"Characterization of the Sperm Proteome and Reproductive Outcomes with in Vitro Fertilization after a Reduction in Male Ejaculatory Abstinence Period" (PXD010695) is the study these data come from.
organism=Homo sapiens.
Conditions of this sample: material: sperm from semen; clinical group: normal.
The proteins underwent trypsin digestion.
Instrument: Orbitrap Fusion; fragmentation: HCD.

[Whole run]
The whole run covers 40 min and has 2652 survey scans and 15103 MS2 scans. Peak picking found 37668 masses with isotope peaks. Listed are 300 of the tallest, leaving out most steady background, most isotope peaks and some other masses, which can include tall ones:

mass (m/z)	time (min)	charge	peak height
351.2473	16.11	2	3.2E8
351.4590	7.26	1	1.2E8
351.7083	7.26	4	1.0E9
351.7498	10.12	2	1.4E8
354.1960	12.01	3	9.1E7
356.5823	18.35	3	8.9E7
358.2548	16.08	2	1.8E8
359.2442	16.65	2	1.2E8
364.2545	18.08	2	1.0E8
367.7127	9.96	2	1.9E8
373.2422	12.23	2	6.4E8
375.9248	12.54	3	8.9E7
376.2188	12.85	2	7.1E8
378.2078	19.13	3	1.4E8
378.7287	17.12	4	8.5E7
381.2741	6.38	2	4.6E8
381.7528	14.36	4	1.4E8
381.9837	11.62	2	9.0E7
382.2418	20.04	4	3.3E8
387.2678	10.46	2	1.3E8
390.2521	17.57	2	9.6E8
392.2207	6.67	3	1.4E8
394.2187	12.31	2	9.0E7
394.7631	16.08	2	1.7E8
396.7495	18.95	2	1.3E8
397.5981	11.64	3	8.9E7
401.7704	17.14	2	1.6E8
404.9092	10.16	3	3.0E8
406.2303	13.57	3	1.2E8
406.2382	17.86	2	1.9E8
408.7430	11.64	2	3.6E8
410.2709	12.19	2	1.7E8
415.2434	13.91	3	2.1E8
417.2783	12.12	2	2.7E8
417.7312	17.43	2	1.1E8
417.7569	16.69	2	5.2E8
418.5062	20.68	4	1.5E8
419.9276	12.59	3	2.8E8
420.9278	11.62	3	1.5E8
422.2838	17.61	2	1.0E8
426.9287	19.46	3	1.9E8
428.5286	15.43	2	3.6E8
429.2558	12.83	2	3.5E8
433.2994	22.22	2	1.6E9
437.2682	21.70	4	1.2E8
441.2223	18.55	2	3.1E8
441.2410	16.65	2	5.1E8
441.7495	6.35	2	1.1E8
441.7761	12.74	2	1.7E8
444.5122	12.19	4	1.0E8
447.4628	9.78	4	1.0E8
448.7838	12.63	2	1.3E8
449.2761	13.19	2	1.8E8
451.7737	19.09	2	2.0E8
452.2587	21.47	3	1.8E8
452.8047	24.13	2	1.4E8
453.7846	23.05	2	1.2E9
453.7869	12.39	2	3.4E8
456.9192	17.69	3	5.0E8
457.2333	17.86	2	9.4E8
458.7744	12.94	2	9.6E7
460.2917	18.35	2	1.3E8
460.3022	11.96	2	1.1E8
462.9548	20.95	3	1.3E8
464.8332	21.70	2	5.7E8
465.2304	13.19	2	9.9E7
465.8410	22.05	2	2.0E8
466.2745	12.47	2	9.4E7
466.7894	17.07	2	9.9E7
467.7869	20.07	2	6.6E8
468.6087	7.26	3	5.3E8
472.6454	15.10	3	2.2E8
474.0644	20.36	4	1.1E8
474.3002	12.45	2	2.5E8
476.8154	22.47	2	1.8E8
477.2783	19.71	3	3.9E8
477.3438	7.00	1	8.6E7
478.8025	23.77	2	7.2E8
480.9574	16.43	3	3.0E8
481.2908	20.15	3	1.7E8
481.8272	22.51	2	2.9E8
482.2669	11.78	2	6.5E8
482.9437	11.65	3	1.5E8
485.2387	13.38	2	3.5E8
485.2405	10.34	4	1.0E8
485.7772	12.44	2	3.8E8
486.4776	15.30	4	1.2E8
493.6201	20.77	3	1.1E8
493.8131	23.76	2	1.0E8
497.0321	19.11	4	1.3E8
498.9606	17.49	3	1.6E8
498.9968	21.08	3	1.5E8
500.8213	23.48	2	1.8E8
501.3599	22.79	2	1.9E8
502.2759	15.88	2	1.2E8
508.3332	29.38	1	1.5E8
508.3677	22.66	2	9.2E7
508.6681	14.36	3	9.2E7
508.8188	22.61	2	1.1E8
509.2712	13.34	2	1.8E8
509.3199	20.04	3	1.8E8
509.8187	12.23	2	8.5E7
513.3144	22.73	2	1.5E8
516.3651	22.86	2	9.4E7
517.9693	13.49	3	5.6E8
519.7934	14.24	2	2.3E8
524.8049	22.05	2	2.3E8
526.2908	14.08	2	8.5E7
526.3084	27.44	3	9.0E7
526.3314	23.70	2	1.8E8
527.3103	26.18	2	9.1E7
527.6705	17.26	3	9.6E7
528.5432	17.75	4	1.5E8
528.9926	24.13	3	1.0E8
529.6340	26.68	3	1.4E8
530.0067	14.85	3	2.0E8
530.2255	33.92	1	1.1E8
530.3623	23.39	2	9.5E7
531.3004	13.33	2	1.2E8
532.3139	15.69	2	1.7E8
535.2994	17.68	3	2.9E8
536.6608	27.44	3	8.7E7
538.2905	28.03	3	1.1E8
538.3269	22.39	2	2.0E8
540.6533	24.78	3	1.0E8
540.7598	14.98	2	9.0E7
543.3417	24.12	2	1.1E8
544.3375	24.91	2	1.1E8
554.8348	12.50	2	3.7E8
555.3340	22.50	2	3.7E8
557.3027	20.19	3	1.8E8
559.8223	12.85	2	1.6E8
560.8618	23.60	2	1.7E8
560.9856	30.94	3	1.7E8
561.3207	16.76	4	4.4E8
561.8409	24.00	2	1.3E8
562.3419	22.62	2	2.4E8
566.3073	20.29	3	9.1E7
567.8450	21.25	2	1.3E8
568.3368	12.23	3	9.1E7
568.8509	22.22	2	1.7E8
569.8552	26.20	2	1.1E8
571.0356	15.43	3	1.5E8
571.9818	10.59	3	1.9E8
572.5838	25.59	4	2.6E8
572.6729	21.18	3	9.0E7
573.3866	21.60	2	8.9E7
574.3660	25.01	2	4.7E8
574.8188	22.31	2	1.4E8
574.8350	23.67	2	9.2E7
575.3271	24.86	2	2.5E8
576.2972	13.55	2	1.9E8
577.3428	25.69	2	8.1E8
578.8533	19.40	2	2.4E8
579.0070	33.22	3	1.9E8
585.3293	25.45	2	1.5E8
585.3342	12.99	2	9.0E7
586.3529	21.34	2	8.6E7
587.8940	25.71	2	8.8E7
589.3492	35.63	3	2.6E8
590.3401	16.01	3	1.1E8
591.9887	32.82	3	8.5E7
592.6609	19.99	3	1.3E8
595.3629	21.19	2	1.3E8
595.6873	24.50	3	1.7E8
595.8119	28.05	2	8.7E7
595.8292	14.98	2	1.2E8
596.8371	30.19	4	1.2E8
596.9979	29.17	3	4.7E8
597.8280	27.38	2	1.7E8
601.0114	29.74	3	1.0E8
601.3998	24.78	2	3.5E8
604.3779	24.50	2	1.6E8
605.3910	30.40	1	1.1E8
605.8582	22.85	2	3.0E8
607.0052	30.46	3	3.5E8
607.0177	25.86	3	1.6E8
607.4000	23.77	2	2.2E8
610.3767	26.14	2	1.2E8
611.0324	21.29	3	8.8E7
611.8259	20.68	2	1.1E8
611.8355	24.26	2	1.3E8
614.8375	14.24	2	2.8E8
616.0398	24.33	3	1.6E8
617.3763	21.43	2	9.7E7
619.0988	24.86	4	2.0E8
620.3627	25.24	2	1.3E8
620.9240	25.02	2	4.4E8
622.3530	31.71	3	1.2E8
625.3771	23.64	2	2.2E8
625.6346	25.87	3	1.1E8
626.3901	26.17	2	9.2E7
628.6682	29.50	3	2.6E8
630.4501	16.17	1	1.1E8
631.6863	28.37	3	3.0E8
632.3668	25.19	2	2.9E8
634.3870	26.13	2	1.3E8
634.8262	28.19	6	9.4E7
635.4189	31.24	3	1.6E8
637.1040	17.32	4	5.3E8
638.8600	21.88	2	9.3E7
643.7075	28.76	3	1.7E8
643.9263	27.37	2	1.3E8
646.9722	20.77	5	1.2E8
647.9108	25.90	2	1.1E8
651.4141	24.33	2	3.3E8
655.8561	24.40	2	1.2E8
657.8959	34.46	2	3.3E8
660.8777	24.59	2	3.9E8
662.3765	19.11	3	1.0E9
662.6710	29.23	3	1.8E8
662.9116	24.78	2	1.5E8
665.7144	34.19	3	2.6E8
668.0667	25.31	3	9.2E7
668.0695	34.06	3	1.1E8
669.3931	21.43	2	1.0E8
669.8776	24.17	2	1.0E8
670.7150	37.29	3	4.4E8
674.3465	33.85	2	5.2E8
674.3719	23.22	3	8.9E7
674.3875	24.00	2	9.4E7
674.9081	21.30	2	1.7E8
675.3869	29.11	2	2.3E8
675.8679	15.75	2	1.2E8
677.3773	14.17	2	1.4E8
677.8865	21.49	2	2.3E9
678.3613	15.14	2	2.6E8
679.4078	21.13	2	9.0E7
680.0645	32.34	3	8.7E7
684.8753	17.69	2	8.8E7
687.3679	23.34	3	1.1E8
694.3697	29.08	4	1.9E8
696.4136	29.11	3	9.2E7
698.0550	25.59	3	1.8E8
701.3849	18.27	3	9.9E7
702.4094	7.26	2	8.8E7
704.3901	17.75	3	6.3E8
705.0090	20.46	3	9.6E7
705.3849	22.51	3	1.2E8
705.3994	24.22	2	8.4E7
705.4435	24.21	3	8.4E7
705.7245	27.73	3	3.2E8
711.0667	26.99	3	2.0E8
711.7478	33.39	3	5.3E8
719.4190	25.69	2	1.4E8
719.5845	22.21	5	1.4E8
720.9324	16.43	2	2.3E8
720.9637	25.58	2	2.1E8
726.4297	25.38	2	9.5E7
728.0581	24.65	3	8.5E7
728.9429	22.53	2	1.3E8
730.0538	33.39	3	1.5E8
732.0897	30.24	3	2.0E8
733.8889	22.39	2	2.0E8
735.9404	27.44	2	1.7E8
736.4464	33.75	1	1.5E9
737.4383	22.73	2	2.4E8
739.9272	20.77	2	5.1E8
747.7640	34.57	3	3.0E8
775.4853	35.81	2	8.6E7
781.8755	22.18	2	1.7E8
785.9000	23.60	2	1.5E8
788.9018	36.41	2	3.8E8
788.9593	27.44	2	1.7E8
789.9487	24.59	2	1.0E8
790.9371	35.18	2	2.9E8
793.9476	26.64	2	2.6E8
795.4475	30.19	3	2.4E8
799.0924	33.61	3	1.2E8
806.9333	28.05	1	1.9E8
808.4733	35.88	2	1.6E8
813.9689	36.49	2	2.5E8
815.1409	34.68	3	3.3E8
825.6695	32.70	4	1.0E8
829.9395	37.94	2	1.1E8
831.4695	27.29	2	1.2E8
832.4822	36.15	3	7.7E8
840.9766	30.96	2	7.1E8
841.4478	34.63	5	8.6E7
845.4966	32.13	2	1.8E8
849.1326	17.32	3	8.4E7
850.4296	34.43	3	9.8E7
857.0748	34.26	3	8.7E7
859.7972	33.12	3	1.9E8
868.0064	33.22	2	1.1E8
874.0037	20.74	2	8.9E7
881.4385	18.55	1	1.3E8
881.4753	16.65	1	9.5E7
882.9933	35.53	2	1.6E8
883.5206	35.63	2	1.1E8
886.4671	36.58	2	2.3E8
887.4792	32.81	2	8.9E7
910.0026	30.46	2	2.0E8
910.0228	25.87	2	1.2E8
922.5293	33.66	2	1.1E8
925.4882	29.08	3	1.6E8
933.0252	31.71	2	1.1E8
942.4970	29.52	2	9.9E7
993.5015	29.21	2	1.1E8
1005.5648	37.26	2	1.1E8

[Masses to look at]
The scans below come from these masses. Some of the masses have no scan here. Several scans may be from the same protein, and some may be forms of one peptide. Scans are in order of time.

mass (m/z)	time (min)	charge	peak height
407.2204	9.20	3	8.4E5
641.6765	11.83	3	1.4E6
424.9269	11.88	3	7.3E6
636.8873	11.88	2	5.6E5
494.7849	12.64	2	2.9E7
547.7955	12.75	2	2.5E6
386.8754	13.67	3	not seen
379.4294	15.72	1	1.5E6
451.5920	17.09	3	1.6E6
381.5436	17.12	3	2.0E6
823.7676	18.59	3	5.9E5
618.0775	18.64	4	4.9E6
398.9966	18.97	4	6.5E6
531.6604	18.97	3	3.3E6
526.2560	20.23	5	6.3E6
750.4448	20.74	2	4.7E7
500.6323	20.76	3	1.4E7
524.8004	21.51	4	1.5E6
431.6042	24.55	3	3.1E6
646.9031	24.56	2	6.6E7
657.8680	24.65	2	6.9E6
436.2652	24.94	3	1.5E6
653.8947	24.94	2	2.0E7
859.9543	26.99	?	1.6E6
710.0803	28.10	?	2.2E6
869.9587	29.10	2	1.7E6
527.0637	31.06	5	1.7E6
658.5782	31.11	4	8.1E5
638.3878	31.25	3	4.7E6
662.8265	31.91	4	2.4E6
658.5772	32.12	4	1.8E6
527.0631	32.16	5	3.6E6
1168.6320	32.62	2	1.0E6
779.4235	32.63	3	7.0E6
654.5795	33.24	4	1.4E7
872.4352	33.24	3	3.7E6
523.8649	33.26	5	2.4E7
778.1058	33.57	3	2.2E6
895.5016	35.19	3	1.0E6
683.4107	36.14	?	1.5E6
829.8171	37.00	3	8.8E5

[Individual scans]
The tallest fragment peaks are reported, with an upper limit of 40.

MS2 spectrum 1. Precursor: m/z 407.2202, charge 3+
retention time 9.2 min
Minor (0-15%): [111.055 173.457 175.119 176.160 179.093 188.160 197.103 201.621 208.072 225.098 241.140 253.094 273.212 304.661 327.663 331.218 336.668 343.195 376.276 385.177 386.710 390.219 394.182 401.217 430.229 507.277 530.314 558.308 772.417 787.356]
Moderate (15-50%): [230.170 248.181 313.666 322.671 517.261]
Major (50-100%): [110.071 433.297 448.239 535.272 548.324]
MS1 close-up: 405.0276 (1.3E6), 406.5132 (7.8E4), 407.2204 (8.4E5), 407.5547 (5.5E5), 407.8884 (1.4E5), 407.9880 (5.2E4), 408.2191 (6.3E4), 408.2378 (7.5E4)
Candidate peptides:
  (+229.16)-MSSHDGK(+229.16): near certain
From: Isoform 1 of Steroid hormone receptor ERR2 (ESRRB, O95718-1)
Fragment annotation:
- 376.276: y1
- 433.297: y2
- 548.324: y3
- 343.195: y4^2+
- 772.417: y5
- 386.710: y5^2+
- 430.229: y6^2+
- 448.239: b2
- 535.272: b3
- 336.668: b4^2+
- 787.356: b5
- 394.182: b5^2+
- 530.314: y3-H2O
- 517.261: b3-H2O
- 327.663: b4-H2O^2+
- 385.177: b5-H2O^2+
- 507.277: a3
- 401.217: precursor-H2O^3+
- 197.103: int(SH-CO)
- 225.098: int(SH)
- 253.094: int(HD)
- 110.071: Imm-H
- 230.170: intact tag

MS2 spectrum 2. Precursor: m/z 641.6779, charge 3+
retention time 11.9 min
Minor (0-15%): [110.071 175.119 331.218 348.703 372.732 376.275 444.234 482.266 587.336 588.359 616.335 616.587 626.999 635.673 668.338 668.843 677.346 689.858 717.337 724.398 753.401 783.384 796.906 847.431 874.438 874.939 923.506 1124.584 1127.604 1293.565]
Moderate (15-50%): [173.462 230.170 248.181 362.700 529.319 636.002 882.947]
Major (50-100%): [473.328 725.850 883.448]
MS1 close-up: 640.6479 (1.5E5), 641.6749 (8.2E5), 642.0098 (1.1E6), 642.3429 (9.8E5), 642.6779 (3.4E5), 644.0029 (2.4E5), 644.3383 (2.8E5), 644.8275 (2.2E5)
Candidate peptides:
  (+229.16)-TQQHYYERDPK(+229.16): near certain
From: Glycogen phosphorylase, brain form (PYGB, P11216)
Fragment annotation:
- 376.275: y1
- 473.328: y2
- 588.359: y3
- 372.732: y4^2+
- 668.843: y8^2+
- 796.906: y10^2+
- 331.218: b1
- 587.336: b3
- 724.398: b4
- 362.700: b4^2+
- 444.234: b5^2+
- 668.338: b8^2+
- 725.850: b9^2+
- 717.337: b9-NH3^2+
- 635.673: precursor-H2O^3+
- 636.002: precursor-NH3^3+
- 110.071: Imm-H
- 230.170: intact tag

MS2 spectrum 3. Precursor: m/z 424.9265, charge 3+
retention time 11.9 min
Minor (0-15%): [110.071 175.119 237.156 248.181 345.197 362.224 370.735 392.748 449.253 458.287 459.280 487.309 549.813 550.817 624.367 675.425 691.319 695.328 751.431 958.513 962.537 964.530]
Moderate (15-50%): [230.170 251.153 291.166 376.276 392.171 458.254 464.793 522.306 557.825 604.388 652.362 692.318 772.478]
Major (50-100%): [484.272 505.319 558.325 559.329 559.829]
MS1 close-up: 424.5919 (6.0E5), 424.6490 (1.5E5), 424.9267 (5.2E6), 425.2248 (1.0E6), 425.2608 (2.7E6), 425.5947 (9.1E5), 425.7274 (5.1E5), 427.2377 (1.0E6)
Candidate peptides:
  (+229.16)-DRPAVEK(+229.16): near certain
From: Membrane metallo-endopeptidase-like 1 (MMEL1, Q495T6)
Fragment annotation:
- 376.276: y1
- 505.319: y2
- 604.388: y3
- 675.425: y4
- 772.478: y5
- 464.793: y6^2+
- 345.197: b1
- 251.153: b2^2+
- 449.253: b6^2+
- 487.309: y2-H2O
- 484.272: b2-NH3
- 291.166: b3-NH3^2+
- 652.362: b4-NH3
- 751.431: b5-NH3
- 230.170: intact tag

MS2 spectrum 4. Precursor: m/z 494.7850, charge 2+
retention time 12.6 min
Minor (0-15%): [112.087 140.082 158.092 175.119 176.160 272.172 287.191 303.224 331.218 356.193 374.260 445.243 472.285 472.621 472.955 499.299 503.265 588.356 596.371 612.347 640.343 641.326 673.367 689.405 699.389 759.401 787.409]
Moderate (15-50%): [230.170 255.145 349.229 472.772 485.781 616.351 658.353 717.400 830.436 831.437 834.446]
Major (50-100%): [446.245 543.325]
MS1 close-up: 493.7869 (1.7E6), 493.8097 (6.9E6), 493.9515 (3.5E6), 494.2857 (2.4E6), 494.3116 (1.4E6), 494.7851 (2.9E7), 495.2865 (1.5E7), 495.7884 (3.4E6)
Candidate peptides:
  (+229.16)-TN(+0.98)GITPR: near certain
From: Glycogen phosphorylase, brain form (PYGB, P11216) (or a close relative)
Fragment annotation:
- 175.119: y1
- 272.172: y2
- 543.325: y5
- 658.353: y6
- 331.218: b1
- 446.245: b2
- 503.265: b3
- 616.351: b4
- 717.400: b5
- 158.092: y1-NH3
- 255.145: y2-NH3
- 356.193: y3-NH3
- 640.343: y6-H2O
- 641.326: y6-NH3
- 699.389: b5-H2O
- 303.224: a1
- 588.356: a4
- 689.405: a5
- 485.781: precursor-H2O^2+
- 112.087: Imm-R-NH3
- 230.170: intact tag

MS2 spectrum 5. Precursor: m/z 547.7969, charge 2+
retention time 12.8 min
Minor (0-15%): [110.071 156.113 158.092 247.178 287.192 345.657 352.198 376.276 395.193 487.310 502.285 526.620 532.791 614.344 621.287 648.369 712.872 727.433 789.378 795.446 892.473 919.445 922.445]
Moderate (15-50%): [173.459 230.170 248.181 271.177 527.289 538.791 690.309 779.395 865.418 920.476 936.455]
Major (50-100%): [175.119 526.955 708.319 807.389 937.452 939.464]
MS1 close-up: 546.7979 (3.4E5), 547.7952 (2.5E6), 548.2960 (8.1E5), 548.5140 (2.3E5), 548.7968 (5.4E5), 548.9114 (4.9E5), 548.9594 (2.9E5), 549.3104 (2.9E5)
Candidate peptides:
  (+229.16)-GC(+57.02)SSSVLR: near certain
From: Testis-specific H1 histone (H1-7, Q75WM6)
Fragment annotation:
- 175.119: y1
- 648.369: y6
- 287.192: b1
- 621.287: b4
- 708.319: b5
- 807.389: b6
- 920.476: b7
- 158.092: y1-NH3
- 271.177: y2-NH3
- 690.309: b5-H2O
- 789.378: b6-H2O
- 779.395: a6
- 892.473: a7
- 538.791: precursor-H2O^2+
- 230.170: intact tag

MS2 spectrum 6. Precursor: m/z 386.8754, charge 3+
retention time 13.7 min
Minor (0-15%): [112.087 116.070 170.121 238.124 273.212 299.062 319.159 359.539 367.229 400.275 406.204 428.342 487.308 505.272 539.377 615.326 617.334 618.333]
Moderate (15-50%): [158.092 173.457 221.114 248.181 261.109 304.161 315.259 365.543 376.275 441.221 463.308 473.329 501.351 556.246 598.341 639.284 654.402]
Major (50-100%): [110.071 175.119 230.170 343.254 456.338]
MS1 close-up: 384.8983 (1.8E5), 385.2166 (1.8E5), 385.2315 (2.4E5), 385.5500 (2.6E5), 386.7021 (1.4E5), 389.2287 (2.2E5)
Candidate peptides:
  (+229.16)-LLM(+15.99)DHER: near certain
From: Testis-expressed protein 11 (TEX11, Q8IYF3)
Fragment annotation:
- 175.119: y1
- 304.161: y2
- 441.221: y3
- 221.114: y3^2+
- 556.246: y4
- 343.254: b1
- 456.338: b2
- 158.092: y1-NH3
- 639.284: y5-CH4SO
- 539.377: b3-CH4SO
- 654.402: b4-CH4SO
- 315.259: a1
- 428.342: a2
- 365.543: precursor-CH4SO^3+
- 110.071: Imm-H
- 112.087: Imm-R-NH3
- 230.170: intact tag

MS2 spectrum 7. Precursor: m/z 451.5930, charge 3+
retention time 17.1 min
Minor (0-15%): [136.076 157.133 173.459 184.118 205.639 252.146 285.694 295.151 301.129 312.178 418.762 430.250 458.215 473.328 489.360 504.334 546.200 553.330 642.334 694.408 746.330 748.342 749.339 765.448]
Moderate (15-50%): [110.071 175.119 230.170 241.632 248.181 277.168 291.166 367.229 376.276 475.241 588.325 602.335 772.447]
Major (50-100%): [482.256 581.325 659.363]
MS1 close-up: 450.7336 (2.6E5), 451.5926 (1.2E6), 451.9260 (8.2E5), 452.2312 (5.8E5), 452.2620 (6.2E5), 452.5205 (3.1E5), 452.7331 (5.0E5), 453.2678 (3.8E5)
Candidate peptides:
  (+229.16)-HDVIALYHR: near certain
From: Membrane metallo-endopeptidase-like 1 (MMEL1, Q495T6)
Fragment annotation:
- 175.119: y1
- 312.178: y2
- 475.241: y3
- 588.325: y4
- 659.363: y5
- 772.447: y6
- 367.229: b1
- 184.118: b1^2+
- 482.256: b2
- 241.632: b2^2+
- 581.325: b3
- 291.166: b3^2+
- 694.408: b4
- 765.448: b5
- 295.151: y2-NH3
- 458.215: y3-NH3
- 642.334: y5-NH3
- 553.330: a3
- 301.129: int(YH)
- 110.071: Imm-H
- 136.076: Imm-Y
- 230.170: intact tag

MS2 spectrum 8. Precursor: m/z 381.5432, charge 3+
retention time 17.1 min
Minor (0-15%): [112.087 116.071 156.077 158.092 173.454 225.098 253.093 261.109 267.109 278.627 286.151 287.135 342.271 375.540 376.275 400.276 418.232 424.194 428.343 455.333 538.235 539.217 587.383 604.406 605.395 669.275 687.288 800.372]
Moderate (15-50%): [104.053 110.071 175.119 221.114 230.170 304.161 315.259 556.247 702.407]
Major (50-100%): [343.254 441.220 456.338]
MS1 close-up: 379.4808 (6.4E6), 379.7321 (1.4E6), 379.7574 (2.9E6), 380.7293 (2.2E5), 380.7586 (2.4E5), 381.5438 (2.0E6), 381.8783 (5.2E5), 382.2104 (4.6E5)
Against scan 6, this peptide measures about 16.00 Da lighter. The peaks in common include scan 6's b1, b2, y1, y2, y3, y3^2+ and y4.
Candidate peptides:
  (+229.16)-LLMDHER: near certain
From: Testis-expressed protein 11 (TEX11, Q8IYF3)
Fragment annotation:
- 175.119: y1
- 304.161: y2
- 441.220: y3
- 221.114: y3^2+
- 556.247: y4
- 278.627: y4^2+
- 687.288: y5
- 800.372: y6
- 343.254: b1
- 456.338: b2
- 587.383: b3
- 702.407: b4
- 158.092: y1-NH3
- 286.151: y2-H2O
- 287.135: y2-NH3
- 424.194: y3-NH3
- 538.235: y4-H2O
- 539.217: y4-NH3
- 669.275: y5-H2O
- 315.259: a1
- 428.343: a2
- 375.540: precursor-H2O^3+
- 225.098: int(DH-CO)
- 253.093: int(DH)
- 267.109: int(HE)
- 104.053: Imm-M
- 110.071: Imm-H
- 112.087: Imm-R-NH3
- 230.170: intact tag

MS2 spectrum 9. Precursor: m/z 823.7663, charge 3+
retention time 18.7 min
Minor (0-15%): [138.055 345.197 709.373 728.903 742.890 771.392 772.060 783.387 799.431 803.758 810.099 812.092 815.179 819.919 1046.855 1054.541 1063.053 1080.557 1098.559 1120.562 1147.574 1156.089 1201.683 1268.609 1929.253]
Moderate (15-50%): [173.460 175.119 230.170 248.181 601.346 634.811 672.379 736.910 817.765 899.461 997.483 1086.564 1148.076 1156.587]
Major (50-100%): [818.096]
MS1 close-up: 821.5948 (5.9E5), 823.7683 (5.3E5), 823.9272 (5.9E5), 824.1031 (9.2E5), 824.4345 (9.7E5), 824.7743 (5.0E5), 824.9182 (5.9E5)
Candidate peptides:
  (+229.16)-DFQYVDRDGK(+229.16)DQGVNVR: very likely
From: Epsin-1 (EPN1, Q9Y6I3)
Fragment annotation:
- 175.119: y1
- 672.379: y6
- 1201.683: y9
- 601.346: y9^2+
- 736.910: y11^2+
- 1063.053: y16^2+
- 345.197: b1
- 783.387: b4
- 997.483: b6
- 1268.609: b8
- 634.811: b8^2+
- 899.461: b11^2+
- 1098.559: b15^2+
- 1054.541: y16-NH3^2+
- 817.765: precursor-H2O^3+
- 818.096: precursor-NH3^3+
- 230.170: intact tag

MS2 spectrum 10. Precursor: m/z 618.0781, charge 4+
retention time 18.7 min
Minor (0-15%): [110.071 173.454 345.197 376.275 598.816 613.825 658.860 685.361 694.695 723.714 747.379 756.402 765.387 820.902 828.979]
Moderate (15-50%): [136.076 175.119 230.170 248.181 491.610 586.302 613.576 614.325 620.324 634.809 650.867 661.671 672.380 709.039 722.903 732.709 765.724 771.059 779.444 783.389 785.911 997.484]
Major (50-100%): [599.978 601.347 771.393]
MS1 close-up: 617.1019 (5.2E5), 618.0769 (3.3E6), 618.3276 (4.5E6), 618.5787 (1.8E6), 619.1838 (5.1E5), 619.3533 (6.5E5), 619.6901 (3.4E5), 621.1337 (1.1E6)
Same neutral mass as scan 9, at another charge and at about the same time. Recurring here: scan 9's b1, b4, b6, b8^2+, y1, y6 and y9^2+.
Candidate peptides:
  (+229.16)-DFQYVDRDGK(+229.16)DQGVNVR: near certain
From: Epsin-1 (EPN1, Q9Y6I3)
Fragment annotation:
- 175.119: y1
- 672.380: y6
- 601.347: y9^2+
- 658.860: y10^2+
- 491.610: y11^3+
- 709.039: y16^3+
- 345.197: b1
- 620.324: b3
- 783.389: b4
- 997.484: b6
- 634.809: b8^2+
- 599.978: b11^3+
- 661.671: b13^3+
- 694.695: b14^3+
- 732.709: b15^3+
- 765.724: b16^3+
- 785.911: y12-NH3^2+
- 613.576: precursor-H2O^4+
- 613.825: precursor-NH3^4+
- 136.076: Imm-Y
- 230.170: intact tag

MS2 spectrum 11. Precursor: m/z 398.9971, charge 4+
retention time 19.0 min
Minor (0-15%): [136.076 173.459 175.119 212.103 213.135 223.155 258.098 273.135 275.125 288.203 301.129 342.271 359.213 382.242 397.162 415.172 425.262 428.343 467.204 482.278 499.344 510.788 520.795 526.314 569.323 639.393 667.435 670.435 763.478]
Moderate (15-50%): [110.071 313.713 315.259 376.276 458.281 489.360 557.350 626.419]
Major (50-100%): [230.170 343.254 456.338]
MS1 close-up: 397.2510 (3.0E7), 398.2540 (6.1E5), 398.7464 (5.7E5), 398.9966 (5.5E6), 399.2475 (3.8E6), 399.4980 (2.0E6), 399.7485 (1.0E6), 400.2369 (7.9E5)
Candidate peptides:
  (+229.16)-ILPNYHHLK(+229.16): near certain
From: Dynactin subunit 6 (DCTN6, O00399)
Fragment annotation:
- 376.276: y1
- 489.360: y2
- 626.419: y3
- 313.713: y3^2+
- 763.478: y4
- 382.242: y4^2+
- 520.795: y6^2+
- 569.323: y7^2+
- 343.254: b1
- 456.338: b2
- 667.435: b4
- 315.259: a1
- 428.343: a2
- 212.103: int(PN)
- 273.135: int(YH-CO)
- 275.125: int(HH)
- 301.129: int(YH)
- 415.172: int(NYH)
- 110.071: Imm-H
- 136.076: Imm-Y
- 230.170: intact tag

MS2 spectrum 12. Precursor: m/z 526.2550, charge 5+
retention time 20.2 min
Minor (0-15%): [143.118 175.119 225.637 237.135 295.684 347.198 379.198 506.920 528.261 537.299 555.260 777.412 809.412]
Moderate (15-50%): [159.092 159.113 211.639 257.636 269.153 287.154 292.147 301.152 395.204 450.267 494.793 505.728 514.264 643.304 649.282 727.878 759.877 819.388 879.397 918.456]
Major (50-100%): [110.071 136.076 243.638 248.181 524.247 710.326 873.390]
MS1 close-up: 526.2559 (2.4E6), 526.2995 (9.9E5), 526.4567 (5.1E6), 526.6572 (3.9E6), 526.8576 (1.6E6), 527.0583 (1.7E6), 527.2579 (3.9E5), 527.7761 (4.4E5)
Candidate peptides: unidentified

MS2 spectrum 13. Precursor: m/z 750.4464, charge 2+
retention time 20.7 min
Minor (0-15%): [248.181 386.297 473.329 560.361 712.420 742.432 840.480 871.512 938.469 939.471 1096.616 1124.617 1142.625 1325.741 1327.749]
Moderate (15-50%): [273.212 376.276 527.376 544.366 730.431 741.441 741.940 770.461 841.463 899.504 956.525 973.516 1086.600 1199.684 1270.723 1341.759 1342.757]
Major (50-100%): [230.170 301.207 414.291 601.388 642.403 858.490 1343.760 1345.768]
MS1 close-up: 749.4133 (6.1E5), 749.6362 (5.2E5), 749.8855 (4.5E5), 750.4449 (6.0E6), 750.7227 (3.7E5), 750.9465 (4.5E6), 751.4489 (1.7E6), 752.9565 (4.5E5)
Candidate peptides:
  (+229.16)-AILDQEGPAK(+229.16): near certain
From: Tektin-1 (TEKT1, Q969V4)
Fragment annotation:
- 376.276: y1
- 544.366: y3
- 601.388: y4
- 730.431: y5
- 858.490: y6
- 973.516: y7
- 1086.600: y8
- 1199.684: y9
- 301.207: b1
- 414.291: b2
- 527.376: b3
- 642.403: b4
- 770.461: b5
- 899.504: b6
- 956.525: b7
- 1124.617: b9
- 712.420: y5-H2O
- 840.480: y6-H2O
- 841.463: y6-NH3
- 273.212: a1
- 386.297: a2
- 871.512: a6
- 1096.616: a9
- 741.441: precursor-H2O^2+
- 741.940: precursor-NH3^2+
- 230.170: intact tag

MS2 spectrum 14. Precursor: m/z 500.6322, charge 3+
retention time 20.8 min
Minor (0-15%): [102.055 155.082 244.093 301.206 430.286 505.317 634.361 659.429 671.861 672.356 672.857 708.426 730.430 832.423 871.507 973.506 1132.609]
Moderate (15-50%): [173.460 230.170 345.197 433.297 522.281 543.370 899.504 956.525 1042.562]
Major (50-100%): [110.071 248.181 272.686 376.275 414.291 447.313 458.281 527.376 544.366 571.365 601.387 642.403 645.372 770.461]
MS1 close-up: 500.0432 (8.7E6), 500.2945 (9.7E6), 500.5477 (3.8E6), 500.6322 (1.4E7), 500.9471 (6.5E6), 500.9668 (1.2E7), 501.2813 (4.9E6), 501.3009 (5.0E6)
The same neutral mass as scan 13, in a different charge state and at about the same time. The peaks in common include scan 13's b5, b6, b7, y1, y3, y4, y5 and y7.
Candidate peptides:
  (+229.16)-AILDQEGPAK(+229.16): near certain
From: Tektin-1 (TEKT1, Q969V4)
Fragment annotation:
- 376.275: y1
- 447.313: y2
- 544.366: y3
- 272.686: y3^2+
- 601.387: y4
- 730.430: y5
- 973.506: y7
- 301.206: b1
- 414.291: b2
- 527.376: b3
- 642.403: b4
- 770.461: b5
- 899.504: b6
- 956.525: b7
- 430.286: y2-NH3
- 871.507: a6
- 155.082: int(GP)
- 244.093: int(DQ)
- 102.055: Imm-E
- 230.170: intact tag

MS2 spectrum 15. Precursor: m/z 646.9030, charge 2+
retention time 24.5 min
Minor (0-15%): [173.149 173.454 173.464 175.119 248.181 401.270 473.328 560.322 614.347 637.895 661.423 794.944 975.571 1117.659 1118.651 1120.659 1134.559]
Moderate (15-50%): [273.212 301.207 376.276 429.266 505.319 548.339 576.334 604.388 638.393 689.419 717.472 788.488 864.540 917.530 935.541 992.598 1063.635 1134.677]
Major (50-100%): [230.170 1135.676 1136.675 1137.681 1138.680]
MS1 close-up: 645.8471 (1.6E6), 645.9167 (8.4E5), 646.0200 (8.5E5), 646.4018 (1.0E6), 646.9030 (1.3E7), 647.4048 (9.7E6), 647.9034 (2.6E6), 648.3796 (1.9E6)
Candidate peptides:
  (+229.16)-AQFLVEK(+229.16): near certain
From: Prohibitin-2 (PHB2, Q99623)
Fragment annotation:
- 376.276: y1
- 505.319: y2
- 604.388: y3
- 717.472: y4
- 864.540: y5
- 992.598: y6
- 301.207: b1
- 429.266: b2
- 576.334: b3
- 689.419: b4
- 788.488: b5
- 917.530: b6
- 975.571: y6-NH3
- 273.212: a1
- 401.270: a2
- 548.339: a3
- 661.423: a4
- 637.895: precursor-H2O^2+
- 638.393: precursor-NH3^2+
- 230.170: intact tag

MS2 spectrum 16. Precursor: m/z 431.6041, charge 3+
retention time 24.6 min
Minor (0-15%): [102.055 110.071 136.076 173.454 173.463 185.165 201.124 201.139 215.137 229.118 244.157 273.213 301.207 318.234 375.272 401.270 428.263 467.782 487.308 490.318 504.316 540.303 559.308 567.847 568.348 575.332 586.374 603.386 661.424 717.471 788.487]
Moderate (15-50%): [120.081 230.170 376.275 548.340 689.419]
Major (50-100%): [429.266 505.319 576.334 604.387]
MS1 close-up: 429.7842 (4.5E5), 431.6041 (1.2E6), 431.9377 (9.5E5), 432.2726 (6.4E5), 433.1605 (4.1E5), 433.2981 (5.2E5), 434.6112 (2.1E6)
Same neutral mass as scan 15, at another charge and at about the same time. Shared peaks include that scan's b2, b3, b4, b5, y1, y2, y3 and y4.
Candidate peptides:
  (+229.16)-AQFLVEK(+229.16): near certain
From: Prohibitin-2 (PHB2, Q99623)
Fragment annotation:
- 376.275: y1
- 505.319: y2
- 604.387: y3
- 717.471: y4
- 301.207: b1
- 429.266: b2
- 576.334: b3
- 689.419: b4
- 788.487: b5
- 487.308: y2-H2O
- 244.157: y2-H2O^2+
- 586.374: y3-H2O
- 559.308: b3-NH3
- 273.213: a1
- 401.270: a2
- 548.340: a3
- 661.424: a4
- 201.124: int(VE-CO)
- 229.118: int(VE)
- 102.055: Imm-E
- 120.081: Imm-F
- 230.170: intact tag

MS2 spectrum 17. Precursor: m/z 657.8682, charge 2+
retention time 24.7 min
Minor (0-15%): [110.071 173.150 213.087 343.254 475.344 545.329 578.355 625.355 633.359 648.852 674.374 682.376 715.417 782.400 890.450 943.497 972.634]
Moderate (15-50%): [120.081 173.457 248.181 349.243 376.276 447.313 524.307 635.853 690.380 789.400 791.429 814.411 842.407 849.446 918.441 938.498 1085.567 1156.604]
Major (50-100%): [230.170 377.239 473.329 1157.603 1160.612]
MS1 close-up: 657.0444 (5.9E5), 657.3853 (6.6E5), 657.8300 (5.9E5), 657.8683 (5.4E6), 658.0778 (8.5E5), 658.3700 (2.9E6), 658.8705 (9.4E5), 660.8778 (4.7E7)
Candidate peptides:
  (+229.16)-FFTGC(+57.02)PK(+229.16): near certain
From: T-complex protein 1 subunit eta (CCT7, Q99832)
Fragment annotation:
- 376.276: y1
- 473.329: y2
- 633.359: y3
- 690.380: y4
- 791.429: y5
- 938.498: y6
- 377.239: b1
- 524.307: b2
- 625.355: b3
- 682.376: b4
- 842.407: b5
- 349.243: a1
- 814.411: a5
- 120.081: Imm-F
- 230.170: intact tag

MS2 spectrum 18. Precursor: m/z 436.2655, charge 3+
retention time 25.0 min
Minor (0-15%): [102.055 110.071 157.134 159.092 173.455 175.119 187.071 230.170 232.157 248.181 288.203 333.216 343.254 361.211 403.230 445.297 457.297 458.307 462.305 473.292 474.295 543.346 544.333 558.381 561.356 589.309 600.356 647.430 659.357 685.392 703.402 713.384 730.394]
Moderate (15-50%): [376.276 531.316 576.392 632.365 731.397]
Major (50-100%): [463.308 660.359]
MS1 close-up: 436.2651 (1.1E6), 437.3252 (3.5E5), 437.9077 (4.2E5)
Candidate peptides:
  (+229.16)-MLGEALSK(+229.16): near certain
From: Prohibitin-2 (PHB2, Q99623)
Fragment annotation:
- 376.276: y1
- 463.308: y2
- 232.157: y2^2+
- 576.392: y3
- 647.430: y4
- 361.211: b1
- 474.295: b2
- 531.316: b3
- 660.359: b4
- 731.397: b5
- 445.297: y2-H2O
- 558.381: y3-H2O
- 713.384: b5-H2O
- 333.216: a1
- 632.365: a4
- 703.402: a5
- 187.071: int(GE)
- 102.055: Imm-E
- 230.170: intact tag

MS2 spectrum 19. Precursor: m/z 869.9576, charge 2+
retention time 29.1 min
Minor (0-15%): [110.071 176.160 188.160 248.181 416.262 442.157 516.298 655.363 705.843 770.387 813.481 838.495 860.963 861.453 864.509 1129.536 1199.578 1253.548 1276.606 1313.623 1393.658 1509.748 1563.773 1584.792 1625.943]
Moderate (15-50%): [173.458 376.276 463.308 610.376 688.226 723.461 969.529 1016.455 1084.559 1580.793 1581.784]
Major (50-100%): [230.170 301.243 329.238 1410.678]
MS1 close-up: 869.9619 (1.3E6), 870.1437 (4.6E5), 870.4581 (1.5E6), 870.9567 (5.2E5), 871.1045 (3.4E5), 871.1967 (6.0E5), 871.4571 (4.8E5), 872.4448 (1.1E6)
Candidate peptides:
  (+229.16)-VPNDDMDIFSK(+229.16): near certain
From: Uncharacterized protein FLJ45252 (Q6ZSR9)
Fragment annotation:
- 376.276: y1
- 463.308: y2
- 610.376: y3
- 723.461: y4
- 838.495: y5
- 969.529: y6
- 1084.559: y7
- 1199.578: y8
- 1313.623: y9
- 1410.678: y10
- 705.843: y10^2+
- 329.238: b1
- 655.363: b4
- 770.387: b5
- 1016.455: b7
- 1129.536: b8
- 1276.606: b9
- 1393.658: y10-NH3
- 301.243: a1
- 442.157: int(PNDD)
- 688.226: int(PNDDMD)
- 230.170: intact tag

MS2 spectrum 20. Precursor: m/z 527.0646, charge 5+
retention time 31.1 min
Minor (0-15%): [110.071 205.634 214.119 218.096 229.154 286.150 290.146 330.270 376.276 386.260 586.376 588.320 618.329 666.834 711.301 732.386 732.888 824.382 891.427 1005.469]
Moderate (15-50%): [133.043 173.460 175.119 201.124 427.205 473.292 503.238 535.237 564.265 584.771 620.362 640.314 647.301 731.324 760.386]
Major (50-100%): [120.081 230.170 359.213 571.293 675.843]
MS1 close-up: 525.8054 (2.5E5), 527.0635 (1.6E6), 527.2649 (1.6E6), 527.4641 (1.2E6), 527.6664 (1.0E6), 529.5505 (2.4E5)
Candidate peptides:
  (+229.16)-EPDC(+57.02)FK(+229.16)DIVNMLM(+15.99)HHDR: near certain
From: Glycogen phosphorylase, brain form (PYGB, P11216)
Fragment annotation:
- 175.119: y1
- 290.146: y2
- 427.205: y3
- 564.265: y4
- 711.301: y5
- 824.382: y6
- 535.237: y8^2+
- 584.771: y9^2+
- 359.213: b1
- 571.293: b3
- 731.324: b4
- 618.329: b6^2+
- 675.843: b7^2+
- 732.386: b8^2+
- 647.301: y5-CH4SO
- 760.386: y6-CH4SO
- 891.427: y7-CH4SO
- 1005.469: y8-CH4SO
- 503.238: y8-CH4SO^2+
- 666.834: b7-H2O^2+
- 214.119: int(VN)
- 473.292: int(K(+229.16)D)
- 586.376: int(K(+229.16)DI)
- 620.362: int(FK(+229.16)D)
- 110.071: Imm-H
- 120.081: Imm-F
- 133.043: Imm-C(cam)
- 230.170: intact tag
- 732.888: b8^2+ isotope

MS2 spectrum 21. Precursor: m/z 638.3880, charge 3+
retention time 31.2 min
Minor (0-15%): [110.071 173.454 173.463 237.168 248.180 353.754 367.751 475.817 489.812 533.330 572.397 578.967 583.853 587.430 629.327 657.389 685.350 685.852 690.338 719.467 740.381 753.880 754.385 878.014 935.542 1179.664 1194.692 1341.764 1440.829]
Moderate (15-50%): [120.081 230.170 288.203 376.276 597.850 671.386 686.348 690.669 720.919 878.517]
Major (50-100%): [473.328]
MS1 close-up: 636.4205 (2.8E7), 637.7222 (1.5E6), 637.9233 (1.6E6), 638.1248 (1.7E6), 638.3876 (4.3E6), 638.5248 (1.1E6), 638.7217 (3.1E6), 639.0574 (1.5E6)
Candidate peptides:
  (+229.16)-K(+229.16)FPFSEFVPK(+229.16): near certain
From: Exocyst complex component 6B (EXOC6B, Q9Y2D4)
Fragment annotation:
- 376.276: y1
- 473.328: y2
- 237.168: y2^2+
- 572.397: y3
- 719.467: y4
- 935.542: y6
- 1179.664: y8
- 587.430: b1
- 367.751: b2^2+
- 489.812: b4^2+
- 533.330: b5^2+
- 1194.692: b6
- 597.850: b6^2+
- 1341.764: b7
- 671.386: b7^2+
- 1440.829: b8
- 720.919: b8^2+
- 120.081: Imm-F
- 230.170: intact tag

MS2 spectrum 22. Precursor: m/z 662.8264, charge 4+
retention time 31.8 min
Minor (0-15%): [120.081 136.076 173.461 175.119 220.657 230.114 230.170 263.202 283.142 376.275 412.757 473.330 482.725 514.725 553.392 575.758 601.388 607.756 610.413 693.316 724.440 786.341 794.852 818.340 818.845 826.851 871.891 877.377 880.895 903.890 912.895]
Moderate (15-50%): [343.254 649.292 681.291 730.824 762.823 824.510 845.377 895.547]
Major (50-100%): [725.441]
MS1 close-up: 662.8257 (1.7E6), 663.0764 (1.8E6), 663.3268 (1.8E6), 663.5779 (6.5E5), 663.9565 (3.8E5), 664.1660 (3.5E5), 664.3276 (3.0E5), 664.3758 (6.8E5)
Candidate peptides:
  (+229.16)-LPIGDVATQYFADRDM(+15.99)FC(+57.02)AGR: near certain
From: T-complex protein 1 subunit eta (CCT7, Q99832)
Fragment annotation:
- 175.119: y1
- 514.725: y8^2+
- 607.756: y10^2+
- 681.291: y11^2+
- 762.823: y12^2+
- 826.851: y13^2+
- 877.377: y14^2+
- 912.895: y15^2+
- 343.254: b1
- 553.392: b3
- 610.413: b4
- 725.441: b5
- 824.510: b6
- 895.547: b7
- 693.316: y6-CH4SO
- 482.725: y8-CH4SO^2+
- 575.758: y10-CH4SO^2+
- 649.292: y11-CH4SO^2+
- 730.824: y12-CH4SO^2+
- 794.852: y13-CH4SO^2+
- 818.340: y13-NH3^2+
- 845.377: y14-CH4SO^2+
- 880.895: y15-CH4SO^2+
- 903.890: y15-H2O^2+
- 230.114: int(TQ)
- 120.081: Imm-F
- 136.076: Imm-Y
- 230.170: intact tag
- 818.845: y13-NH3^2+ isotope

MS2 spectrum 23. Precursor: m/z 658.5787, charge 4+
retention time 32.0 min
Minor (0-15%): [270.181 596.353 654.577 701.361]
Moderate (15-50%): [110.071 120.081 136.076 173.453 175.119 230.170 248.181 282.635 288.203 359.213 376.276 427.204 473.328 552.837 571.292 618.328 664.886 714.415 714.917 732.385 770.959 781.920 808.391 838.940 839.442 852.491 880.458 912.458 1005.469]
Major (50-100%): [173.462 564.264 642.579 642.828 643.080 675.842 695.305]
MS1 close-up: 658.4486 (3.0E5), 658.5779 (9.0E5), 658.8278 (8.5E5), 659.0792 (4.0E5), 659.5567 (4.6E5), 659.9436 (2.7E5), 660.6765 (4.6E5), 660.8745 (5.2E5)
Same neutral mass as scan 20, in a different charge state. A modification may sit on another residue here, which would move the fragments between the two sites. Shared peaks include scan 20's b1, b3, b6^2+, b7^2+, b8^2+, y1, y3 and y4.
Candidate peptides:
  (+229.16)-EPDC(+57.02)FK(+229.16)DIVNM(+15.99)LMHHDR: near certain
From: Glycogen phosphorylase, brain form (PYGB, P11216)
Fragment annotation:
- 175.119: y1
- 427.204: y3
- 564.264: y4
- 282.635: y4^2+
- 695.305: y5
- 808.391: y6
- 359.213: b1
- 571.292: b3
- 618.328: b6^2+
- 675.842: b7^2+
- 732.385: b8^2+
- 781.920: b9^2+
- 838.940: b10^2+
- 912.458: b11^2+
- 1005.469: y8-CH4SO
- 642.579: precursor-CH4SO^4+
- 110.071: Imm-H
- 120.081: Imm-F
- 230.170: intact tag
- 642.828: precursor-CH4SO^4+ isotope
- 643.080: precursor-CH4SO^4+ 2nd isotope
- 839.442: b10^2+ isotope

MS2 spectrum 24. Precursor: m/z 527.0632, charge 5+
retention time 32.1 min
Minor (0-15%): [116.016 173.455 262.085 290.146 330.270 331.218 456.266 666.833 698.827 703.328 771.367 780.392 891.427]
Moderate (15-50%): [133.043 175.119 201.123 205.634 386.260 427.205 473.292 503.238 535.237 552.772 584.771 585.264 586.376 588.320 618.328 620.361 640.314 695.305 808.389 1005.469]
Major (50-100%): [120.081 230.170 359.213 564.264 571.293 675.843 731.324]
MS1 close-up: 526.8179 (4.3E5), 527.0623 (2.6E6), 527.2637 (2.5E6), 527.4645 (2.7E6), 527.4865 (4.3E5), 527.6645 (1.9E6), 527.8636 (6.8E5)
Same neutral mass as scan 23, at another charge and at about the same time. The peaks in common include scan 23's b3, b6^2+, b7^2+, y1, y3, y4, y5 and y6.
Candidate peptides:
  (+229.16)-EPDC(+57.02)FK(+229.16)DIVNM(+15.99)LMHHDR: near certain
From: Glycogen phosphorylase, brain form (PYGB, P11216)
Fragment annotation:
- 175.119: y1
- 290.146: y2
- 427.205: y3
- 564.264: y4
- 695.305: y5
- 808.389: y6
- 535.237: y8^2+
- 584.771: y9^2+
- 698.827: y11^2+
- 359.213: b1
- 456.266: b2
- 571.293: b3
- 731.324: b4
- 618.328: b6^2+
- 675.843: b7^2+
- 891.427: y7-CH4SO
- 1005.469: y8-CH4SO
- 503.238: y8-CH4SO^2+
- 552.772: y9-CH4SO^2+
- 666.833: b7-H2O^2+
- 331.218: a1
- 703.328: a4
- 262.085: int(NM(+15.99))
- 473.292: int(K(+229.16)D)
- 586.376: int(K(+229.16)DI)
- 620.361: int(FK(+229.16)D)
- 780.392: int(DC(+57.02)FK(+229.16))
- 120.081: Imm-F
- 133.043: Imm-C(cam)
- 230.170: intact tag

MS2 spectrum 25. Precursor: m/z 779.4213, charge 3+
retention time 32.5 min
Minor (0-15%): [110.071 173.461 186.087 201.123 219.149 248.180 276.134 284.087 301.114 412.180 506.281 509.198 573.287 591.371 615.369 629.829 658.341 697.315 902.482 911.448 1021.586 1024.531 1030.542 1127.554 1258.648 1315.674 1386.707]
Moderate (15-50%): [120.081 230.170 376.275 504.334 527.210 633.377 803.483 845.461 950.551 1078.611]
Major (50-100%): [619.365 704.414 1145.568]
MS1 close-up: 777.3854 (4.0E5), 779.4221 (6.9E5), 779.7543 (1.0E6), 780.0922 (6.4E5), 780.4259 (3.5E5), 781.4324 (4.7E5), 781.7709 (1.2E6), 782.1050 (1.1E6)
Candidate peptides:
  (+229.16)-EFLPEGQDIGAFVAEQK(+229.16): near certain
From: Eukaryotic translation initiation factor 4 gamma 1 (EIF4G1, Q04637)
Fragment annotation:
- 376.275: y1
- 504.334: y2
- 633.377: y3
- 704.414: y4
- 803.483: y5
- 950.551: y6
- 1021.586: y7
- 1078.611: y8
- 506.281: b2
- 619.365: b3
- 845.461: b5
- 902.482: b6
- 1030.542: b7
- 1145.568: b8
- 1258.648: b9
- 1315.674: b10
- 1386.707: b11
- 615.369: y3-H2O
- 1127.554: b8-H2O
- 591.371: a3
- 186.087: int(GQ)
- 276.134: int(GAF)
- 301.114: int(GQD)
- 412.180: int(PEGQ)
- 527.210: int(PEGQD)
- 120.081: Imm-F
- 230.170: intact tag

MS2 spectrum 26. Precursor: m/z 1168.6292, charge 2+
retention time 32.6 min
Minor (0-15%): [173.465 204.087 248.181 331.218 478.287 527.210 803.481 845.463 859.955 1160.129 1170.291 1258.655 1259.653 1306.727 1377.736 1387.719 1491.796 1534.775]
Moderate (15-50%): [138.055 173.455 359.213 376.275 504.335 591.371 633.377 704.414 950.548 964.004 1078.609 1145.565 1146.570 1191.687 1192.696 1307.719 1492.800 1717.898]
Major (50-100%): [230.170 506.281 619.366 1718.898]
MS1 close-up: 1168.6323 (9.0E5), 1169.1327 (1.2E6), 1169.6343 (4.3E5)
The same neutral mass as scan 25, in a different charge state and at about the same time. The peaks in common include that scan's b9, y1, y2, y3, y4, y5, y6 and y8.
Candidate peptides:
  (+229.16)-EFLPEGQDIGAFVAEQK(+229.16): near certain
From: Eukaryotic translation initiation factor 4 gamma 1 (EIF4G1, Q04637)
Fragment annotation:
- 376.275: y1
- 504.335: y2
- 633.377: y3
- 704.414: y4
- 803.481: y5
- 950.548: y6
- 1078.609: y8
- 1191.687: y9
- 1306.727: y10
- 1491.796: y12
- 1717.898: y14
- 359.213: b1
- 506.281: b2
- 619.366: b3
- 845.463: b5
- 1145.565: b8
- 1258.655: b9
- 331.218: a1
- 478.287: a2
- 591.371: a3
- 527.210: int(PEGQD)
- 230.170: intact tag
- 1146.570: b8 isotope
- 1192.696: y9 isotope
- 1259.653: b9 isotope

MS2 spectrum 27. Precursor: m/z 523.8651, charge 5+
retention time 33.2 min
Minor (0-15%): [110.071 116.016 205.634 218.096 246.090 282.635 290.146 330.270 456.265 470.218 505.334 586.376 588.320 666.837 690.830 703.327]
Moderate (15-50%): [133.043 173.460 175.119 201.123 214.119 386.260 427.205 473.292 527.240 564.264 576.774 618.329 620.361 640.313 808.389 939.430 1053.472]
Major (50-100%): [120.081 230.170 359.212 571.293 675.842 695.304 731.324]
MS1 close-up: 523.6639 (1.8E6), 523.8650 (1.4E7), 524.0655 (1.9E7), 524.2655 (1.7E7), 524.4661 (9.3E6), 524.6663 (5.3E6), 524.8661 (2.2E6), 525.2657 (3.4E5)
Relative to scan 24, this peptide measures about 15.99 Da lighter. Shared peaks include that scan's b6^2+, b7^2+, y1, y2, y3, y4, y5 and y6. Moved by the same mass, divided by the ion's charge: scan 24's y8^2+ to 527.240, y9^2+ to 576.774, y11^2+ to 690.830.
Candidate peptides:
  (+229.16)-EPDC(+57.02)FK(+229.16)DIVNMLMHHDR: near certain
From: Glycogen phosphorylase, brain form (PYGB, P11216)
Fragment annotation:
- 175.119: y1
- 290.146: y2
- 427.205: y3
- 564.264: y4
- 282.635: y4^2+
- 695.304: y5
- 808.389: y6
- 939.430: y7
- 470.218: y7^2+
- 1053.472: y8
- 527.240: y8^2+
- 576.774: y9^2+
- 690.830: y11^2+
- 359.212: b1
- 456.265: b2
- 571.293: b3
- 731.324: b4
- 618.329: b6^2+
- 675.842: b7^2+
- 666.837: b7-H2O^2+
- 703.327: a4
- 214.119: int(VN)
- 218.096: int(NM-CO)
- 246.090: int(NM)
- 473.292: int(K(+229.16)D)
- 505.334: int(FK(+229.16))
- 586.376: int(K(+229.16)DI)
- 620.361: int(FK(+229.16)D)
- 110.071: Imm-H
- 120.081: Imm-F
- 133.043: Imm-C(cam)
- 230.170: intact tag

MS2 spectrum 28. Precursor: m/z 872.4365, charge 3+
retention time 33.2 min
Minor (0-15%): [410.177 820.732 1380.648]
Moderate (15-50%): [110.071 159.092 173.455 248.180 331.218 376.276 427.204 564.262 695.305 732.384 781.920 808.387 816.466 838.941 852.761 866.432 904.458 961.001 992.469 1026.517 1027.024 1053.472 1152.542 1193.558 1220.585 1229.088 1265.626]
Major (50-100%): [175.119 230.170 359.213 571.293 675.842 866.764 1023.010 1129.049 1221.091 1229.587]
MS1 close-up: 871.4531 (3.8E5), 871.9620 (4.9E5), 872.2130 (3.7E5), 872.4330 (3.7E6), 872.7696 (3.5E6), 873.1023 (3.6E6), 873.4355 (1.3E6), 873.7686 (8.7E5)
The same neutral mass as scan 27, at another charge and at about the same time. Shared peaks include that scan's b3, b7^2+, y1, y3, y4, y5, y6 and y8.
Candidate peptides:
  (+229.16)-EPDC(+57.02)FK(+229.16)DIVNMLMHHDR: near certain
From: Glycogen phosphorylase, brain form (PYGB, P11216)
Fragment annotation:
- 175.119: y1
- 427.204: y3
- 564.262: y4
- 695.305: y5
- 808.387: y6
- 1053.472: y8
- 1152.542: y9
- 1265.626: y10
- 1380.648: y11
- 1023.010: y14^2+
- 1129.049: y16^2+
- 359.213: b1
- 571.293: b3
- 675.842: b7^2+
- 732.384: b8^2+
- 781.920: b9^2+
- 838.941: b10^2+
- 904.458: b11^2+
- 961.001: b12^2+
- 1026.517: b13^2+
- 1221.091: b16^2+
- 410.177: y3-NH3
- 331.218: a1
- 866.432: precursor-H2O^3+
- 866.764: precursor-NH3^3+
- 992.469: int(PDC(+57.02)FK(+229.16)D)
- 110.071: Imm-H
- 230.170: intact tag
- 1027.024: b13^2+ isotope

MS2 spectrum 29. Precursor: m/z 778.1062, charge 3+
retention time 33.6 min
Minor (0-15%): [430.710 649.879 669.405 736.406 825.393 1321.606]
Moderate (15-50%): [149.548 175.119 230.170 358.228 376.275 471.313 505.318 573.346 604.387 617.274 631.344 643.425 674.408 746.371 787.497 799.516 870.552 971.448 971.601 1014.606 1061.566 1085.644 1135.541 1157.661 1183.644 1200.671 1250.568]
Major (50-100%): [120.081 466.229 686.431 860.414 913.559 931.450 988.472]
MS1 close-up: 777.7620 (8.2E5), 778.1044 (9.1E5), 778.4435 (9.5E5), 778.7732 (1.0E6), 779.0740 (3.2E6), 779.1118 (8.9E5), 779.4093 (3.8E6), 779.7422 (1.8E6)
Candidate peptides:
  (+229.16)-W(+31.99)LLLC(+57.02)NPGLADTIVEK(+229.16): toss-up
From: Glycogen phosphorylase, brain form (PYGB, P11216), if the peptide is right
Fragment annotation:
- 376.275: y1
- 505.318: y2
- 604.387: y3
- 674.408: b3
- 787.497: b4
- 1061.566: b6
- 1157.661: y9-NH3
- 230.170: intact tag

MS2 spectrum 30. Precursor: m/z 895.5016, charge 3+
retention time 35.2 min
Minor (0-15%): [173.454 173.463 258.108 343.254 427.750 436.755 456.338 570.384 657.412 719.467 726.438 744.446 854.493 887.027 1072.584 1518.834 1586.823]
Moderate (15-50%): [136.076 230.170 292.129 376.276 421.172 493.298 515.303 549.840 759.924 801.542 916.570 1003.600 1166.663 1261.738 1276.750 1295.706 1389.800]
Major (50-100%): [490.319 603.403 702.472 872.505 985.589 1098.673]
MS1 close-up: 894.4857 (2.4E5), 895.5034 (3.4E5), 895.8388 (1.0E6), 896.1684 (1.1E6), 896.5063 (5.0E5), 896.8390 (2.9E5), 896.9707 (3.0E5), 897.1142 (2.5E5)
Candidate peptides:
  (+229.16)-LINSSQLLYQEYSDVVLNK(+229.16): near certain
From: Rho guanine nucleotide exchange factor 5 (ARHGEF5, Q12774)
Fragment annotation:
- 376.276: y1
- 490.319: y2
- 603.403: y3
- 702.472: y4
- 801.542: y5
- 916.570: y6
- 1003.600: y7
- 1166.663: y8
- 1295.706: y9
- 1586.823: y11
- 343.254: b1
- 456.338: b2
- 570.384: b3
- 657.412: b4
- 744.446: b5
- 872.505: b6
- 985.589: b7
- 1098.673: b8
- 1261.738: b9
- 1389.800: b10
- 1518.834: b11
- 493.298: y7-H2O^2+
- 726.438: b5-H2O
- 854.493: b6-H2O
- 258.108: int(QE)
- 292.129: int(YQ)
- 421.172: int(YQE)
- 136.076: Imm-Y
- 230.170: intact tag

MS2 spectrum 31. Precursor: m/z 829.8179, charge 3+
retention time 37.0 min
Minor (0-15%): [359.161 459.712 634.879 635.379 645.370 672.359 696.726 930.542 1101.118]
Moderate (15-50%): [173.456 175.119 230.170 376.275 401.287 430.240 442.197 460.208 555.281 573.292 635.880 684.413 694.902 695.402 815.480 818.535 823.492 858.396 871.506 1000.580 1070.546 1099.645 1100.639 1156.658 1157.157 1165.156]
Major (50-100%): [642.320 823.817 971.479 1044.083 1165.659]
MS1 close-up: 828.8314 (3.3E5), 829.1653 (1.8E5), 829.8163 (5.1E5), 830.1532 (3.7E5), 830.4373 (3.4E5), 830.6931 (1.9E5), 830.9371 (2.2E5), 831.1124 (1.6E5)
Candidate peptides:
  (+229.16)-LK(+229.16)QEYFVVAATLQDIIR + a sodium ion in place of a proton (+21.982 Da) (site open): toss-up
From: Glycogen phosphorylase, brain form (PYGB, P11216) (or a close relative), if the peptide is right
Fragment annotation:
- 175.119: y1
- 401.287: y3
- 1000.580: y9
- 1099.645: y10
- 645.370: b6^2+
- 694.902: b7^2+
- 815.480: b10^2+
- 1044.083: b14^2+
- 1100.639: b15^2+
- 1157.157: b16^2+
- 823.817: precursor-H2O^3+
- 230.170: intact tag
- 695.402: b7^2+ isotope

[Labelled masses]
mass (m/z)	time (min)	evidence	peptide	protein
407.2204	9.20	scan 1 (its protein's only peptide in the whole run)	(+229.16)-MSSHDGK(+229.16)	ESRRB (rests on one peptide)
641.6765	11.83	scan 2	(+229.16)-TQQHYYERDPK(+229.16)	PYGB
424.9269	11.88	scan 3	(+229.16)-DRPAVEK(+229.16)	MMEL1
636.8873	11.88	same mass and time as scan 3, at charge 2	(+229.16)-DRPAVEK(+229.16)	MMEL1
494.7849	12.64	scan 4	(+229.16)-TN(+0.98)GITPR	PYGB (or a close relative)
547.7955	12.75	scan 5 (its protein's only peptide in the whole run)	(+229.16)-GC(+57.02)SSSVLR	H1-7 (rests on one peptide)
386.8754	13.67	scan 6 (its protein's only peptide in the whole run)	(+229.16)-LLM(+15.99)DHER	TEX11 (rests on one peptide)
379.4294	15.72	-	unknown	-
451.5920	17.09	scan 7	(+229.16)-HDVIALYHR	MMEL1
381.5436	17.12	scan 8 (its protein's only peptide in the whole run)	(+229.16)-LLMDHER	TEX11 (rests on one peptide)
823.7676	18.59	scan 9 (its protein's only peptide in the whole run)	(+229.16)-DFQYVDRDGK(+229.16)DQGVNVR	EPN1 (rests on one peptide)
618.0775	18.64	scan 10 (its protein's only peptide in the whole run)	(+229.16)-DFQYVDRDGK(+229.16)DQGVNVR	EPN1 (rests on one peptide)
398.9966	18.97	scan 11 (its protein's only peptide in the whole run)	(+229.16)-ILPNYHHLK(+229.16)	DCTN6 (rests on one peptide)
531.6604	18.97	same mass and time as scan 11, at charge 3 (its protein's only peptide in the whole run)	(+229.16)-ILPNYHHLK(+229.16)	DCTN6 (rests on one peptide)
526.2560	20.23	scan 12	unknown	-
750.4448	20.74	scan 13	(+229.16)-AILDQEGPAK(+229.16)	TEKT1
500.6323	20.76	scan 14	(+229.16)-AILDQEGPAK(+229.16)	TEKT1
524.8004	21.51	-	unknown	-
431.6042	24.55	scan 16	(+229.16)-AQFLVEK(+229.16)	PHB2
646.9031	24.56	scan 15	(+229.16)-AQFLVEK(+229.16)	PHB2
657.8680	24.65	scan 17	(+229.16)-FFTGC(+57.02)PK(+229.16)	CCT7
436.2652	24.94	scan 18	(+229.16)-MLGEALSK(+229.16)	PHB2
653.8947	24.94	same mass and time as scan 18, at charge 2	(+229.16)-MLGEALSK(+229.16)	PHB2
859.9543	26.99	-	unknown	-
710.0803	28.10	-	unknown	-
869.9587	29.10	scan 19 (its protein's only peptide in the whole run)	(+229.16)-VPNDDMDIFSK(+229.16)	Uncharacterized protein FLJ45252 (Q6ZSR9) (rests on one peptide)
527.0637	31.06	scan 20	(+229.16)-EPDC(+57.02)FK(+229.16)DIVNMLM(+15.99)HHDR	PYGB
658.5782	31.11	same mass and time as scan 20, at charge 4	(+229.16)-EPDC(+57.02)FK(+229.16)DIVNMLM(+15.99)HHDR	PYGB
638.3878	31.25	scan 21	(+229.16)-K(+229.16)FPFSEFVPK(+229.16)	EXOC6B
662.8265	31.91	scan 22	(+229.16)-LPIGDVATQYFADRDM(+15.99)FC(+57.02)AGR	CCT7
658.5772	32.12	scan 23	(+229.16)-EPDC(+57.02)FK(+229.16)DIVNM(+15.99)LMHHDR	PYGB
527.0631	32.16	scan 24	(+229.16)-EPDC(+57.02)FK(+229.16)DIVNM(+15.99)LMHHDR	PYGB
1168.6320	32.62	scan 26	(+229.16)-EFLPEGQDIGAFVAEQK(+229.16)	EIF4G1
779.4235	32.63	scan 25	(+229.16)-EFLPEGQDIGAFVAEQK(+229.16)	EIF4G1
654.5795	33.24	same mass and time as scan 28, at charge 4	(+229.16)-EPDC(+57.02)FK(+229.16)DIVNMLMHHDR	PYGB
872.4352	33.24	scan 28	(+229.16)-EPDC(+57.02)FK(+229.16)DIVNMLMHHDR	PYGB
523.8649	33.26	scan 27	(+229.16)-EPDC(+57.02)FK(+229.16)DIVNMLMHHDR	PYGB
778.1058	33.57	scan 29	(+229.16)-W(+31.99)LLLC(+57.02)NPGLADTIVEK(+229.16) (only a guess)	PYGB, if the peptide is right
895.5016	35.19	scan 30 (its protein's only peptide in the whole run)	(+229.16)-LINSSQLLYQEYSDVVLNK(+229.16)	ARHGEF5 (rests on one peptide)
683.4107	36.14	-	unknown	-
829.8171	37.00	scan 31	(+229.16)-LK(+229.16)QEYFVVAATLQDIIR, carrying a sodium ion in place of a proton (+21.982 Da) at an undetermined site (only a guess)	PYGB (or a close relative), if the peptide is right

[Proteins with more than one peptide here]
- Scans 2, 4, 20, 23, 24, 27 and 28: 3 peptides of Glycogen phosphorylase, brain form (PYGB, P11216). These scans cover residues 71-81, 484-490 and 755-771 of its 843 residues. 1 of the peptides could also come from a close relative. Scans 29 and 31 may belong here too.
- Scans 3 and 7: 2 peptides of Membrane metallo-endopeptidase-like 1 (MMEL1, Q495T6). These scans cover residues 161-167 and 326-334 of its 779 residues.
- Scans 15, 16 and 18: 2 peptides of Prohibitin-2 (PHB2, Q99623). These scans cover residues 210-216 and 237-244 of its 299 residues.
- Scans 17 and 22: 2 peptides of T-complex protein 1 subunit eta (CCT7, Q99832). These scans cover residues 293-313 and 360-366 of its 543 residues.